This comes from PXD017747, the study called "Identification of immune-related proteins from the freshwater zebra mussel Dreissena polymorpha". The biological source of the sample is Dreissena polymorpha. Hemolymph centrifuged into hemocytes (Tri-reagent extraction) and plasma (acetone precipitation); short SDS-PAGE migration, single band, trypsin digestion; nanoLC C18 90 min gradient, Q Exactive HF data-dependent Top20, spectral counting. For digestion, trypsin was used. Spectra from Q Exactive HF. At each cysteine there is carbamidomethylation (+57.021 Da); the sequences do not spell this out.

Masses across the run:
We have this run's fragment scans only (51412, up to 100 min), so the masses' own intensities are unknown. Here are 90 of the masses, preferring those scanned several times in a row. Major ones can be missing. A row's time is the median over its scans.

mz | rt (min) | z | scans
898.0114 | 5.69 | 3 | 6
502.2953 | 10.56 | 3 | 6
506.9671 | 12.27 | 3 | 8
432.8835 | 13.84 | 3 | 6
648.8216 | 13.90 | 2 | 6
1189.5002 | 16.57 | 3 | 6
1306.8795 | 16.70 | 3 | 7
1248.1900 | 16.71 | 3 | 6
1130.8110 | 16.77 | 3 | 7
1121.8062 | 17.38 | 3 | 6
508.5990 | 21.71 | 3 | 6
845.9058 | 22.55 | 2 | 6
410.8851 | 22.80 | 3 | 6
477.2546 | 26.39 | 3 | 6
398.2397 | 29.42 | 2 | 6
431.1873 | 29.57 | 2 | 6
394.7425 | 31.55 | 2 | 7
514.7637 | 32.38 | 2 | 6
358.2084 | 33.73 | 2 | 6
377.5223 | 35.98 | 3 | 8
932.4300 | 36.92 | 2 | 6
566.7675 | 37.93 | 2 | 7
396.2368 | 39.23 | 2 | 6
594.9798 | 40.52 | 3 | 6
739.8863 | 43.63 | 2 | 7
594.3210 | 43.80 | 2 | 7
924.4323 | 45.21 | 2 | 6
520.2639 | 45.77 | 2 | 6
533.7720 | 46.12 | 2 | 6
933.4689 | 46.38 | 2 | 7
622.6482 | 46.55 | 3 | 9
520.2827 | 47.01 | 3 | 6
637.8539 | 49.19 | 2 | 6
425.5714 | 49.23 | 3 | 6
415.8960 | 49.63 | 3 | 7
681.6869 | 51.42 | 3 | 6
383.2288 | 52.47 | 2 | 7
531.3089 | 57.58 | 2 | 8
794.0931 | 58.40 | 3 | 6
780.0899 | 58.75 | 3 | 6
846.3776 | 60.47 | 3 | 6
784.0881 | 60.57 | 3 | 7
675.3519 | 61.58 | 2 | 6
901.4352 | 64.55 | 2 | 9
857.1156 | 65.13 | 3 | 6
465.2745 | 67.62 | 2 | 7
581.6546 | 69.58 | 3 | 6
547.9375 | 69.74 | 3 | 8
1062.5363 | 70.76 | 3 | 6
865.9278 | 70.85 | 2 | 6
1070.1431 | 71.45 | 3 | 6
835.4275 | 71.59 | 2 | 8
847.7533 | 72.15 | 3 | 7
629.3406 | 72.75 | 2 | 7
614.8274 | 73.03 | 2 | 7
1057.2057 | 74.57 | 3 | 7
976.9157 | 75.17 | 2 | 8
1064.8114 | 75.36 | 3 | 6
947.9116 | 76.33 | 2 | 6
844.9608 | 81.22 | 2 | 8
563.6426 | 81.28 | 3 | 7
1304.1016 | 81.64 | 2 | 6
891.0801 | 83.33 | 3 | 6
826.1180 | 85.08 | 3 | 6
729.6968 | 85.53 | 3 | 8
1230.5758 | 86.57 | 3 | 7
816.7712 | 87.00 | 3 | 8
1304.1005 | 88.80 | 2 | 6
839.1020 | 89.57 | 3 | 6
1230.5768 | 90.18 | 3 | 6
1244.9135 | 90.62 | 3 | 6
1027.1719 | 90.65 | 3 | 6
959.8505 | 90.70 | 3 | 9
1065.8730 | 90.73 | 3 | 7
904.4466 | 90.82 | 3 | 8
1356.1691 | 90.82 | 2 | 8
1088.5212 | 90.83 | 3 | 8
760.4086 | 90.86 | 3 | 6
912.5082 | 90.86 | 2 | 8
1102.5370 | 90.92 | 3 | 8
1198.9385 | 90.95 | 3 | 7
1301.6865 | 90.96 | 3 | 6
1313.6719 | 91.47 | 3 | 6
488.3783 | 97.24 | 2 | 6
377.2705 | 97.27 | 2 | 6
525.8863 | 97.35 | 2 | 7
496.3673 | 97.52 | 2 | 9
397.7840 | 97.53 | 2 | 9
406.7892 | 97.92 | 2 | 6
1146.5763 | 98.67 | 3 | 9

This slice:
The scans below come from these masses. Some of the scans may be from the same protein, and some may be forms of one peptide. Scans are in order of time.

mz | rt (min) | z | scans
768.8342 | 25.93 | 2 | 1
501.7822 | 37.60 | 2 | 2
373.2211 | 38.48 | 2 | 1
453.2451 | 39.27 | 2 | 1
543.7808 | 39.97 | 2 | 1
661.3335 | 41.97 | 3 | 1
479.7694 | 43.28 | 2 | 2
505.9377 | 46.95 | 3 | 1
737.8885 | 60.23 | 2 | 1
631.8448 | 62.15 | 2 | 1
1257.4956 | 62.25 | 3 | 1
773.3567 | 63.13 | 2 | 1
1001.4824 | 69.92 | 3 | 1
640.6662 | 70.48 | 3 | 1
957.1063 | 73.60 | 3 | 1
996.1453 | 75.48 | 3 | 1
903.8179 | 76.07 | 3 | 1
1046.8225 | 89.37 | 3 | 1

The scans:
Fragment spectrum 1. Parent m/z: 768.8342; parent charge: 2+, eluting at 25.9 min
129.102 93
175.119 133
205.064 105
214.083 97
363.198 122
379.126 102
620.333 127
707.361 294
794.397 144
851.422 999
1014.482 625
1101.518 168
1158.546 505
Leading candidate: SSGM[Oxidation]GSYGSSSGLTSR
Confidence: 0.99
From: RRM domain-containing protein (DPMN_109978, A0A9D4KC28)
Peak annotations:
851.422  y9
1014.482  y10
1158.546  y12
707.361  y7
1101.518  y11
794.397  y8
175.119  y1
620.333  y6
363.198  y3
205.064  internal GM[Oxidation]
379.126  b4
214.083  b3-H2O

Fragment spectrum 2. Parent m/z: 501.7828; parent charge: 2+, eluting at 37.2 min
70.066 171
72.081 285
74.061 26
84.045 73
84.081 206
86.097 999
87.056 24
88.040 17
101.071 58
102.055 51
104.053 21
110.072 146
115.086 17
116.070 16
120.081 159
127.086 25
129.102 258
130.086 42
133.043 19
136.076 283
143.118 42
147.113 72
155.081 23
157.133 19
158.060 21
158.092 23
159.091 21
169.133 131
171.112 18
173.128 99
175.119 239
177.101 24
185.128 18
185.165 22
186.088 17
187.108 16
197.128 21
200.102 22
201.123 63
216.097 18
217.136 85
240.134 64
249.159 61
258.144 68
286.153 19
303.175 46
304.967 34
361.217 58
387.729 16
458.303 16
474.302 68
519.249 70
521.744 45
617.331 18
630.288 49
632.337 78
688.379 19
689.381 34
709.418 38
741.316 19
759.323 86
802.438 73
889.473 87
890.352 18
Leading candidate: ISGLISEQR
Confidence: 0.99
From: Amidohydrolase-related domain-containing protein (DPMN_115926, A0A9D4QU82)
Peak annotations:
86.097  imm. L/I
175.119  y1
173.128  a2
889.473  y8
632.337  y5
802.438  y7
84.045  imm. E-H2O
519.249  y4
258.144  b3
240.134  b3-H2O
201.123  b2
101.071  imm. Q
102.055  imm. E
303.175  y2
158.092  y1-NH3
286.153  y2-NH3

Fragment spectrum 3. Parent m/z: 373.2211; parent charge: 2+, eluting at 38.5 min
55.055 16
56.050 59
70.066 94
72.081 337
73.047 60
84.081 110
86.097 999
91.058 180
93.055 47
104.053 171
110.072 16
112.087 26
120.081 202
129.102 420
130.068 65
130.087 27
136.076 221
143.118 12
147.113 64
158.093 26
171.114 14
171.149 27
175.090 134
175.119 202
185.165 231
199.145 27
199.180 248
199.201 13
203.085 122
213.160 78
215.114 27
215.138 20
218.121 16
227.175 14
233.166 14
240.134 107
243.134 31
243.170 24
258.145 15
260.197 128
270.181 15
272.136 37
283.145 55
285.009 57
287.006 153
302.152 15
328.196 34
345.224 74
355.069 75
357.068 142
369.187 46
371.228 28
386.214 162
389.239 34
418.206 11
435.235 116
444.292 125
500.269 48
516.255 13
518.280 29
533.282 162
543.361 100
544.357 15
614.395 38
Leading candidate: MAVVIGR
Confidence: 0.90
From: C-1-tetrahydrofolate synthase, cytoplasmic (DPMN_089028, A0A9D4KVM2)
Peak annotations:
86.097  imm. L/I
72.081  imm. V
175.119  y1
104.053  imm. M
175.090  a2
444.292  y4
203.085  b2
543.361  y5
345.224  y3
614.395  y6
328.196  y3-NH3
215.114  y2-NH3
112.087  imm. R-NH3
158.093  y1-NH3
270.181  internal AVV
302.152  b3

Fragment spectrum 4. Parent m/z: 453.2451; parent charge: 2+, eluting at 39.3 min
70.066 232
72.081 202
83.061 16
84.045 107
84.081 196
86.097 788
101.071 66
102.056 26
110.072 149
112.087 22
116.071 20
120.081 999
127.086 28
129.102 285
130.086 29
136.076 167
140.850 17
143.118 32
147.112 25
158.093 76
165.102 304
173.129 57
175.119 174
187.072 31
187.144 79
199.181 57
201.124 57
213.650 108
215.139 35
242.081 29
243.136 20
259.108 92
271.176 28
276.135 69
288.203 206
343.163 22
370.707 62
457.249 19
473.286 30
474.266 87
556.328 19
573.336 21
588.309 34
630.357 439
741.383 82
Leading candidate: FQGVGEIR
Confidence: 0.99
From: RRM domain-containing protein (DPMN_109978, A0A9D4KC28)
Peak annotations:
120.081  imm. F
86.097  imm. L/I
630.357  y6
288.203  y2
72.081  imm. V
175.119  y1
84.045  imm. E-H2O
259.108  b2-NH3
474.266  y4
741.383  y7-NH3
158.093  y1-NH3
276.135  b2
101.071  imm. Q
370.707  y7-H2O++
215.139  internal EI-CO
187.072  internal GE
271.176  y2-NH3
102.056  imm. E
112.087  imm. R-NH3
343.163  internal GVGE
573.336  y5
243.136  internal EI

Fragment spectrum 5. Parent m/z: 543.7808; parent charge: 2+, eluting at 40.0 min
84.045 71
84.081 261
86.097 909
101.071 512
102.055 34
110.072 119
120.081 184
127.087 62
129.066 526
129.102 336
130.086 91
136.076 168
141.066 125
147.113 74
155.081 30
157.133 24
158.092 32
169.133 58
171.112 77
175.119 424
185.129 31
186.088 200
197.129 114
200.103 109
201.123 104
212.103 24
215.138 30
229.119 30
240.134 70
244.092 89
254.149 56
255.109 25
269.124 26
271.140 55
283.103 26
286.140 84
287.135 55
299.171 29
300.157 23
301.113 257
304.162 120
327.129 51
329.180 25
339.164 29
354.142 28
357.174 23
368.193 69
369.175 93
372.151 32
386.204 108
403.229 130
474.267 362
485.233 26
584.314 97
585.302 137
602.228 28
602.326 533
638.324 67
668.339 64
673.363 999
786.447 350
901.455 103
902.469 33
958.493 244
Leading candidate: GAGDLAQAVER
Confidence: 0.99
From: C-1-tetrahydrofolate synthase, cytoplasmic (DPMN_089028, A0A9D4KVM2)
Peak annotations:
673.363  y6
86.097  imm. L/I
602.326  y5
129.066  b2
101.071  a2
175.119  y1
474.267  y4
786.447  y7
301.113  b4
958.493  y9
186.088  b3
585.302  y5-NH3
403.229  y3
304.162  y2
200.103  internal AQ
386.204  y3-NH3
201.123  internal DL-CO
584.314  y5-H2O
244.092  internal AGD
286.140  internal GDL
171.112  internal AV
84.045  imm. E-H2O
271.140  internal AQA
287.135  y2-NH3
102.055  imm. E
158.092  a3
185.129  internal LA
229.119  internal DL
299.171  internal QAV
283.103  b4-H2O
485.233  b6
157.133  internal LA-CO
357.174  internal AGDL
300.157  internal DLA

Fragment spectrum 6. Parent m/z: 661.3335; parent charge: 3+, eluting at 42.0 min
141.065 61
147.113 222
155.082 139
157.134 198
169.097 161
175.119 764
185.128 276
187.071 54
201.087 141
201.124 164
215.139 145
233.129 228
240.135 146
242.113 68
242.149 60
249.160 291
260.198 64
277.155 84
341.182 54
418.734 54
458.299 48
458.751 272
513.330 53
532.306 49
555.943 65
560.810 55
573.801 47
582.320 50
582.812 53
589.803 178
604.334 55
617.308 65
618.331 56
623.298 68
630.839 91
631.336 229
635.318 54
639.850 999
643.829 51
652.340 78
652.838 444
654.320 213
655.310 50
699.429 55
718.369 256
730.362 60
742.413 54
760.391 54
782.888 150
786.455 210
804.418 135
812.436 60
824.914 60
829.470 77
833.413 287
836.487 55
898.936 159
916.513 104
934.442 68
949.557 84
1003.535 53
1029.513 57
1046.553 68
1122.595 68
Leading candidate: IAMTEKEFDGQLESARR with an M+1 precursor
Confidence: 0.99
From: Methylcrotonoyl-CoA carboxylase subunit alpha, mitochondrial (DPMN_100243, A0A9D4LFF0)
Peak annotations:
175.119  y1
833.413  y14++
185.128  b2
458.751  y8++
718.369  y12++
654.320  y11++
157.134  a2
589.803  y10++
898.936  y15++
782.888  y13++
934.442  y16++
555.943  y14+++
618.331  y5

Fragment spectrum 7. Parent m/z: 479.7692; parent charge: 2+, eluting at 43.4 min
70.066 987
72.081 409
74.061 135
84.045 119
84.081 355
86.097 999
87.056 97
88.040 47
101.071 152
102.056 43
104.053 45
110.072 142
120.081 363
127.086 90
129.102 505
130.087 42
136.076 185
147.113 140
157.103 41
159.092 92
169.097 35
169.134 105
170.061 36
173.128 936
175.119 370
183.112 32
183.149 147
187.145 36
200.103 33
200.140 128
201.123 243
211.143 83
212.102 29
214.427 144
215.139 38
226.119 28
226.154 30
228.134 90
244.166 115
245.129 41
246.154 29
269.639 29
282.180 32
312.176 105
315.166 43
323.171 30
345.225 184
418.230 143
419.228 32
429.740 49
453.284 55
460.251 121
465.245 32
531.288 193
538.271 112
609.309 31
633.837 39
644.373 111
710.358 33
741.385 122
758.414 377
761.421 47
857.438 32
Leading candidate: TVNLADVAR
Confidence: 0.99
From: C-1-tetrahydrofolate synthase, cytoplasmic (DPMN_089028, A0A9D4KVM2)
Peak annotations:
86.097  imm. L/I
173.128  a2
72.081  imm. V
758.414  y7
175.119  y1
201.123  b2
531.288  y5
345.225  y3
74.061  a1
200.140  internal NL-CO
741.385  y7-NH3
460.251  y4
644.373  y6
87.056  imm. N
228.134  internal NL
88.040  imm. D
315.166  b3
183.112  b2-H2O
246.154  y2

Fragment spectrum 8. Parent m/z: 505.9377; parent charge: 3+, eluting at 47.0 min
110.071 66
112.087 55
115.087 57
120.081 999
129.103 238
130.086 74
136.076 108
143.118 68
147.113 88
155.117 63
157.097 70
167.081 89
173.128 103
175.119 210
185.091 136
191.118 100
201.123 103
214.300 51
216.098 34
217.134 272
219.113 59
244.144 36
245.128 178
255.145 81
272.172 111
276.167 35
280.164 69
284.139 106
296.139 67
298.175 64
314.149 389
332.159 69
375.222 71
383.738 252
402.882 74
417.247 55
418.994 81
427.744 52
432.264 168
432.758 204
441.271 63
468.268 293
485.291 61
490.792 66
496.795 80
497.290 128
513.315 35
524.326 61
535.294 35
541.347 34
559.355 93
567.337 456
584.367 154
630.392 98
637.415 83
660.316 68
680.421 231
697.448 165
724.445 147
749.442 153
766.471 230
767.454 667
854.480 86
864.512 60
Leading candidate: FADISQSHAGTLLR
Confidence: 0.99
From: PDZ domain-containing protein (DPMN_078432, A0A9D4BQH5)
Peak annotations:
120.081  imm. F
767.454  y7
175.119  y1
749.442  y7-H2O
191.118  a2
630.392  y6
559.355  y5
854.480  y8
375.222  y7-H2O++
110.071  imm. H
219.113  b2
112.087  imm. R-NH3
427.744  y8++
535.294  y10++
541.347  y5-H2O

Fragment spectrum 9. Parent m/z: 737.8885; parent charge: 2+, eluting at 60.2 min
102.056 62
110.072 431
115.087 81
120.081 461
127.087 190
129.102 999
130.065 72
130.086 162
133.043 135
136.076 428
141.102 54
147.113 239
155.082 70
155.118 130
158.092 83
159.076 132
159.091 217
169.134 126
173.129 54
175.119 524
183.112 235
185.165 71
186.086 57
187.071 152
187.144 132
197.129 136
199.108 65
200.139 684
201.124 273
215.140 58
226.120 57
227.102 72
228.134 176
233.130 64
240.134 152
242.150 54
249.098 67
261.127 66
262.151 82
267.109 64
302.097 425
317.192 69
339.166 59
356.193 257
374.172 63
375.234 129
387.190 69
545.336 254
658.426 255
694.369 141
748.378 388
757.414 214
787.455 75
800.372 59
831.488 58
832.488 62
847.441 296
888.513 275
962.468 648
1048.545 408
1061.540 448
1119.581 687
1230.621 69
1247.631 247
Leading candidate: NLQACTEIGLISR
Confidence: 0.99
From: Neurobeachin (DPMN_159524, A0A9D4IQR6)
Peak annotations:
1119.581  y10
200.139  a2
175.119  y1
1048.545  y9
888.513  y8
356.193  b3
658.426  y6
545.336  y5
1247.631  y11
228.134  b2
133.043  imm. C(cam)
375.234  y3
158.092  y1-NH3
262.151  y2
1230.621  y11-NH3
102.056  imm. E
339.166  b3-NH3

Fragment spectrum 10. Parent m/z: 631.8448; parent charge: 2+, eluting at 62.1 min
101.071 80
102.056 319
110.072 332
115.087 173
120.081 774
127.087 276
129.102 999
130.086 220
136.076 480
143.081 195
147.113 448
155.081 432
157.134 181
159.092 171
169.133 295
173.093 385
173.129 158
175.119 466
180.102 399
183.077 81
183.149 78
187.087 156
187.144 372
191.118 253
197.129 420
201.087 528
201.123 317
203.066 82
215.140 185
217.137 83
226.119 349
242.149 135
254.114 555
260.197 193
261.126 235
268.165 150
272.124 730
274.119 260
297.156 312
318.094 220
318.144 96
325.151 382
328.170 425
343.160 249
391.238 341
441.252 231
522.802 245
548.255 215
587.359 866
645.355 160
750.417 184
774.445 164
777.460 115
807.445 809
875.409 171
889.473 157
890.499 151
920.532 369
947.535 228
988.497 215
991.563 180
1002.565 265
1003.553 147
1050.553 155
Leading candidate: EAAAIGYPVMIK
Confidence: 0.99
From: Methylcrotonoyl-CoA carboxylase subunit alpha, mitochondrial (DPMN_100243, A0A9D4LFF0)
Peak annotations:
129.102  y1-H2O
587.359  y5
807.445  y7
272.124  b3
254.114  b3-H2O
201.087  b2
136.076  imm. Y
147.113  y1
328.170  internal PVM
173.093  a2
325.151  b4-H2O
920.532  y8
391.238  y3
102.056  a1
343.160  b4
441.252  internal PVMI
130.086  y1-NH3
260.197  y2
750.417  y6
991.563  y9
242.149  internal AIG
318.144  internal GYP
183.077  b2-H2O

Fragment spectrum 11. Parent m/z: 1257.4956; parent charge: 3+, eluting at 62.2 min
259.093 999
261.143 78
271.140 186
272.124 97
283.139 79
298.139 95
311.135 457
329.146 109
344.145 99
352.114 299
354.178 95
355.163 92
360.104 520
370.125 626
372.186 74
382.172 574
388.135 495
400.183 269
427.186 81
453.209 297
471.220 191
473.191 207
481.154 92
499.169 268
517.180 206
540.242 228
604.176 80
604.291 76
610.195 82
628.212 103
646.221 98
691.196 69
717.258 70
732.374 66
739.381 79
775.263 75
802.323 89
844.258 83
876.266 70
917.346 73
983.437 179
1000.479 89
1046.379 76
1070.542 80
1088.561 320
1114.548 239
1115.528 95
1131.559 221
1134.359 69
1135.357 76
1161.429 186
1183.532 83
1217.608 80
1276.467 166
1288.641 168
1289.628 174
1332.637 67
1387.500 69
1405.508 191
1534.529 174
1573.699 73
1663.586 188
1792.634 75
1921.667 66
Leading candidate: not identified

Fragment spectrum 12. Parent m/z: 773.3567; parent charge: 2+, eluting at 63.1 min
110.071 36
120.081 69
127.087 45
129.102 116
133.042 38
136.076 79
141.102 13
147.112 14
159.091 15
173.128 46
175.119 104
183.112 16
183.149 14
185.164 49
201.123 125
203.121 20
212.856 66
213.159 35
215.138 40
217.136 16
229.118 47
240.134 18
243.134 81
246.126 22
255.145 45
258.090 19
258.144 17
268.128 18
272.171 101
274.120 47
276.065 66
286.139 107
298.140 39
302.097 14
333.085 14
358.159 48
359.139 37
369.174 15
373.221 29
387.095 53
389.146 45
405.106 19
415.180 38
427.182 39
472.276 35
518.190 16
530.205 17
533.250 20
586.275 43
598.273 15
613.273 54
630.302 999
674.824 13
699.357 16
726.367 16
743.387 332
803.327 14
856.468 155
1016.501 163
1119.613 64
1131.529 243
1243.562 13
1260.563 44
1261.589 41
Leading candidate: GDLEDCILPCTPR
Confidence: 0.99
From: C-1-tetrahydrofolate synthase, cytoplasmic (DPMN_089028, A0A9D4KVM2)
Peak annotations:
630.302  y5
743.387  y6
1131.529  y9
1016.501  y8
856.468  y7
201.123  internal DL-CO
286.139  b3
175.119  y1
272.171  y2
243.134  internal LE
276.065  internal DC
613.273  y5-NH3
387.095  internal EDC-H2O
358.159  internal DLE
274.120  internal CI
229.118  internal DL
255.145  y2-NH3
389.146  internal DCI
1260.563  y10
215.138  internal LE-CO
415.180  b4
133.042  imm. C(cam)
359.139  internal PCT
373.221  y3
246.126  internal CI-CO
533.250  y4
405.106  internal EDC
258.090  internal PC
268.128  b3-H2O
530.205  b5
258.144  a3
726.367  y6-NH3
518.190  internal LEDC
803.327  b7
1243.562  y10-NH3

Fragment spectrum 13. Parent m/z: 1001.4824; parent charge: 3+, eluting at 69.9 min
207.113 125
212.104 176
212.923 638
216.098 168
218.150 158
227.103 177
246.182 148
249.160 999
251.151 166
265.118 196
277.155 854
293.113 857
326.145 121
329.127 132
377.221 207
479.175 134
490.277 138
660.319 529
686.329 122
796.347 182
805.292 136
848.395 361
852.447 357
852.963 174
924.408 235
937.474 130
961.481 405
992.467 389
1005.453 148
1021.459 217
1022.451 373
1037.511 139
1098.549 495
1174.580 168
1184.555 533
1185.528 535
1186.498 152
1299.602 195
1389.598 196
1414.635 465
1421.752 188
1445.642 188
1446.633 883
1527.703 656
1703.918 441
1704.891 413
Leading candidate: IYAEDPNNSFM[Oxidation]PGAGPLLHLSTPETDAK with an M+1 precursor
Confidence: 0.85
From: Methylcrotonoyl-CoA carboxylase subunit alpha, mitochondrial (DPMN_100243, A0A9D4LFF0)
Peak annotations:
249.160  a2
277.155  b2
660.319  y6
1098.549  y10
1703.918  y17
961.481  y9
848.395  y8
852.447  y17++
1421.752  y13
218.150  y2
479.175  internal YAED
326.145  internal PNN

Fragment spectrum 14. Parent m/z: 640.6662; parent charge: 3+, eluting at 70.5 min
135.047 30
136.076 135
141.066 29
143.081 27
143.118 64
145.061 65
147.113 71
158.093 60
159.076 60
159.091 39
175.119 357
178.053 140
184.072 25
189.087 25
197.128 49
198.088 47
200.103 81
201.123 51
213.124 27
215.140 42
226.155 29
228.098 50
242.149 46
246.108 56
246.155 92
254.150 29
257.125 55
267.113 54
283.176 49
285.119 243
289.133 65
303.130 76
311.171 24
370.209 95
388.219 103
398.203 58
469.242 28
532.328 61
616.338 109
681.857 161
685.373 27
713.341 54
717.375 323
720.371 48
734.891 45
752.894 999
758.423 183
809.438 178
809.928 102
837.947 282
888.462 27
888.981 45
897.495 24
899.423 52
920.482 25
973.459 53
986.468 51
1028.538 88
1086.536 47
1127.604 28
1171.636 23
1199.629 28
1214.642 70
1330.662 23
Leading candidate: SGTGIAAMSVMRPELIMR
Confidence: 0.99
From: V-type proton ATPase proteolipid subunit (DPMN_191608, A0A9D4BG02)
Peak annotations:
752.894  y13++
175.119  y1
717.375  y12++
837.947  y15++
285.119  b4-H2O
758.423  y6
809.438  y14++
681.857  y11++
616.338  y10++
1028.538  y8-NH3
303.130  b4
1214.642  y10-NH3
289.133  y2-NH3
145.061  b2
532.328  y4
158.093  y1-NH3
159.076  internal GT
398.203  b5-H2O
246.108  b3
228.098  b3-H2O
242.149  internal GIA
141.066  internal GT-H2O
1127.604  y9-NH3
469.242  b6-H2O
143.081  internal AA
888.462  y16++
897.495  y7-NH3

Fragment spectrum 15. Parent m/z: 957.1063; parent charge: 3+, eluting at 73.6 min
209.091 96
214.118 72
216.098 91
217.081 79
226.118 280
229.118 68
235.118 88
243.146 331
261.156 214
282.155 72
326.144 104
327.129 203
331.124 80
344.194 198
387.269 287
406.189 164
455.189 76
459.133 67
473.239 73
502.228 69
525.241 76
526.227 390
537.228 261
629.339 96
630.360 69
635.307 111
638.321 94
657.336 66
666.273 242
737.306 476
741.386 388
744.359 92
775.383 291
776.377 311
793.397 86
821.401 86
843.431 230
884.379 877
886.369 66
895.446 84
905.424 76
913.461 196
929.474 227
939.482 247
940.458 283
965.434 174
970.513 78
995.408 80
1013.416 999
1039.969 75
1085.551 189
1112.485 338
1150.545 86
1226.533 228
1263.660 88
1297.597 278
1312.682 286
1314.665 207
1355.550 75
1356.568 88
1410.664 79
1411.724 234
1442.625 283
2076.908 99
Leading candidate: QSGAQAIHPGYGFLSENVEFAEMCAR
Confidence: 0.90
From: Methylcrotonoyl-CoA carboxylase subunit alpha, mitochondrial (DPMN_100243, A0A9D4LFF0)
Peak annotations:
1013.416  y8
884.379  y7
737.306  y6
526.227  b6-NH3
1112.485  y9
776.377  b8-NH3
775.383  b8-H2O
1442.625  y12
1297.597  b13-NH3
537.228  y4
666.273  y5
1226.533  y10
929.474  b10-H2O
327.129  b4-NH3
406.189  y3
326.144  b4-H2O
2076.908  y18
638.321  b7-H2O
216.098  b2
235.118  internal HP
1150.545  b12-NH3
793.397  b8
995.408  y8-H2O
331.124  internal SEN
217.081  internal SE
1410.664  b14-NH3
525.241  b6-H2O
455.189  b5-NH3
214.118  internal NV
229.118  internal VE

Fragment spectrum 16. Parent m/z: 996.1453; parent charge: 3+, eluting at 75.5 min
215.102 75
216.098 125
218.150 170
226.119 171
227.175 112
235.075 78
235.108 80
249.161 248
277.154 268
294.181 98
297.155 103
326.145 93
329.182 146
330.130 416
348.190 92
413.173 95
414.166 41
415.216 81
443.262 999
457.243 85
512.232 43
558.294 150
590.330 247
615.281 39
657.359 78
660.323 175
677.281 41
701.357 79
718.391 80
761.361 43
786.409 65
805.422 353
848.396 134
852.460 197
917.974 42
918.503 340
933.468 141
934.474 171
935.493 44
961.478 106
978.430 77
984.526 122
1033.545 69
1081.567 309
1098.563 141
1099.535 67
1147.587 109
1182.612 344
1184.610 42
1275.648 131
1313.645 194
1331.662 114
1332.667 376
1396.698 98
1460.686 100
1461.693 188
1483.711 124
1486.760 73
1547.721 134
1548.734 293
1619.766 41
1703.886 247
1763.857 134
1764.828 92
Leading candidate: IYAEDPNN[Deamidated]SFMPGAGPLLHLSTPETDAK
Confidence: 0.40
Could also be: IYAEDPN[Deamidated]NSFMPGAGPLLHLSTPETDAK, probability 0.30; IYAEDPNNSFMPGAGPLLHLSTPETDAK with an M+1 precursor, probability 0.20
Either deamidation, or the instrument picked a heavier isotope.
From: Methylcrotonoyl-CoA carboxylase subunit alpha, mitochondrial (DPMN_100243, A0A9D4LFF0)
Peak annotations, taking the likeliest candidate:
277.154  b2
249.161  a2
1703.886  y17
852.460  y17++
660.323  y6
218.150  y2
1098.563  y10
848.396  y8
961.478  y9
348.190  b3
761.361  y7
917.974  y18++

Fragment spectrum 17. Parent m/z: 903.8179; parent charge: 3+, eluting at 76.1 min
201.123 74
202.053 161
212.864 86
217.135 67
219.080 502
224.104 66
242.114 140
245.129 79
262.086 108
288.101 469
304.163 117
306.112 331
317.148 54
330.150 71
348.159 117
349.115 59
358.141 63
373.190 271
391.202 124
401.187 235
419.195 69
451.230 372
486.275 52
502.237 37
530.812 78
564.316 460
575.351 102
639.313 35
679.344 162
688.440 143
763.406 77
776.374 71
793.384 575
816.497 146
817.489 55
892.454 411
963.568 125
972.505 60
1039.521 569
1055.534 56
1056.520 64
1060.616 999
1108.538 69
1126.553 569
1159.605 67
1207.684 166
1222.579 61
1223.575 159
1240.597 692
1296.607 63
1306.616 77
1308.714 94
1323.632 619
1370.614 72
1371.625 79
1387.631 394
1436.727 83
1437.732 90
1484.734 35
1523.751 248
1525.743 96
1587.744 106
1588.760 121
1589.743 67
Leading candidate: IGSTAPVHPLADNQTFPFQLTVVTR
Confidence: 0.90
From: Phosphofurin acidic cluster sorting protein 2 (DPMN_088448, A0A9D4QWE5)
Peak annotations:
1060.616  y9
1207.684  y10
816.497  y7
688.440  y6
963.568  y8
575.351  y5
1308.714  y11
530.812  y9++
763.406  b8
1159.605  b12
1484.734  b15-H2O
Likely also present: AM[Oxidation]SIM[Oxidation]NSFVNDIFER (2+, m/z 903.41): b2 219.080, y2 304.163, b3 306.112, b4 419.195, y3 451.230, y4 564.316, y5 679.344, y6 793.384, y7 892.454, y8 1039.521, y9 1126.553, y10 1240.597, y11 1387.631, y13 1587.744

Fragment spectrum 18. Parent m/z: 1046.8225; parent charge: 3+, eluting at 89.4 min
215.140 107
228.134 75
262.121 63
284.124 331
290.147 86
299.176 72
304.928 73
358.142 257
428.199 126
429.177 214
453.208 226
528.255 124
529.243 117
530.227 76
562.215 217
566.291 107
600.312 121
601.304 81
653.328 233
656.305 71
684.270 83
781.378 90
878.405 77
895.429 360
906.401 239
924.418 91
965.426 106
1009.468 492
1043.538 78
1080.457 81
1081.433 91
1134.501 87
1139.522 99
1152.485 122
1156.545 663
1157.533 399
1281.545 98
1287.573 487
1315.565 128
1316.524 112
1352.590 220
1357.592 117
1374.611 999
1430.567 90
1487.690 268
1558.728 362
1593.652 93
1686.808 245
Leading candidate: GMGTVTFETPMEAVQAISMFNNQSLYDR with an M+1 precursor
Confidence: 0.99
From: RRM domain-containing protein (DPMN_109978, A0A9D4KC28)
Peak annotations:
1374.611  y11
1156.545  y9
1009.468  y8
1287.573  y10
1558.728  y13
895.429  y7
1487.690  y12
358.142  internal PME
1686.808  y14
906.401  b9-H2O
653.328  y5
453.208  y3
1352.590  b13
429.177  internal PMEA
428.199  b5-H2O
1152.485  b11
529.243  b6-H2O
1357.592  y11-NH3
566.291  y4
1139.522  y9-NH3
1281.545  b12
924.418  b9
781.378  y6
1134.501  b11-H2O
290.147  y2
878.405  y7-NH3
228.134  internal VQ
656.305  internal PMEAVQ

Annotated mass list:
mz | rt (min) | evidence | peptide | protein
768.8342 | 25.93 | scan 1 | SSGM[Oxidation]GSYGSSSGLTSR | RRM domain-containing protein (A0A9D4KC28)
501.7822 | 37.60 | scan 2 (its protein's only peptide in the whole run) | ISGLISEQR | Amidohydrolase-related domain-containing protein (A0A9D4QU82) (rests on one peptide)
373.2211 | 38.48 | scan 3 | MAVVIGR | C-1-tetrahydrofolate synthase, cytoplasmic (A0A9D4KVM2)
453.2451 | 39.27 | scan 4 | FQGVGEIR | RRM domain-containing protein (A0A9D4KC28)
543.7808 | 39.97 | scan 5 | GAGDLAQAVER | C-1-tetrahydrofolate synthase, cytoplasmic (A0A9D4KVM2)
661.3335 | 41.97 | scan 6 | IAMTEKEFDGQLESARR with an M+1 precursor | Methylcrotonoyl-CoA carboxylase subunit alpha, mitochondrial (A0A9D4LFF0)
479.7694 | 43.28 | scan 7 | TVNLADVAR | C-1-tetrahydrofolate synthase, cytoplasmic (A0A9D4KVM2)
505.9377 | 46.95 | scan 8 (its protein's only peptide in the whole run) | FADISQSHAGTLLR | PDZ domain-containing protein (A0A9D4BQH5) (rests on one peptide)
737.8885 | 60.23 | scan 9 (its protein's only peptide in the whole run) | NLQACTEIGLISR | Neurobeachin (A0A9D4IQR6) (rests on one peptide)
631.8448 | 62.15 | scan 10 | EAAAIGYPVMIK | Methylcrotonoyl-CoA carboxylase subunit alpha, mitochondrial (A0A9D4LFF0)
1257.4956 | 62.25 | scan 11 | not assigned | -
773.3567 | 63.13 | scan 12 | GDLEDCILPCTPR | C-1-tetrahydrofolate synthase, cytoplasmic (A0A9D4KVM2)
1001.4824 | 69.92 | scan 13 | IYAEDPNNSFM[Oxidation]PGAGPLLHLSTPETDAK with an M+1 precursor | Methylcrotonoyl-CoA carboxylase subunit alpha, mitochondrial (A0A9D4LFF0)
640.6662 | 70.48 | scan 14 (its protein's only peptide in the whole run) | SGTGIAAMSVMRPELIMR | V-type proton ATPase proteolipid subunit (A0A9D4BG02) (rests on one peptide)
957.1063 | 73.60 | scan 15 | QSGAQAIHPGYGFLSENVEFAEMCAR | Methylcrotonoyl-CoA carboxylase subunit alpha, mitochondrial (A0A9D4LFF0)
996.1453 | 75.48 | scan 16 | IYAEDPNN[Deamidated]SFMPGAGPLLHLSTPETDAK (uncertain) | Methylcrotonoyl-CoA carboxylase subunit alpha, mitochondrial (A0A9D4LFF0)
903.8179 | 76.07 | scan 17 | IGSTAPVHPLADNQTFPFQLTVVTR | Phosphofurin acidic cluster sorting protein 2 (A0A9D4QWE5)
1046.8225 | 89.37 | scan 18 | GMGTVTFETPMEAVQAISMFNNQSLYDR with an M+1 precursor | RRM domain-containing protein (A0A9D4KC28)

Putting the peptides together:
- Scans 1, 4 and 18: 3 peptides of RRM domain-containing protein (DPMN_109978, A0A9D4KC28). These scans cover residues 167-194, 358-373 and 420-427 of its 476 residues.
- Scans 3, 5, 7 and 12: 4 peptides of C-1-tetrahydrofolate synthase, cytoplasmic (DPMN_089028, A0A9D4KVM2). These scans cover residues 58-70, 87-93, 119-127 and 715-725 of its 856 residues.
- Scans 6, 10, 13, 15 and 16: 4 peptides of Methylcrotonoyl-CoA carboxylase subunit alpha, mitochondrial (DPMN_100243, A0A9D4LFF0). These scans cover residues 97-122, 172-183, 195-211 and 364-391 of its 600 residues.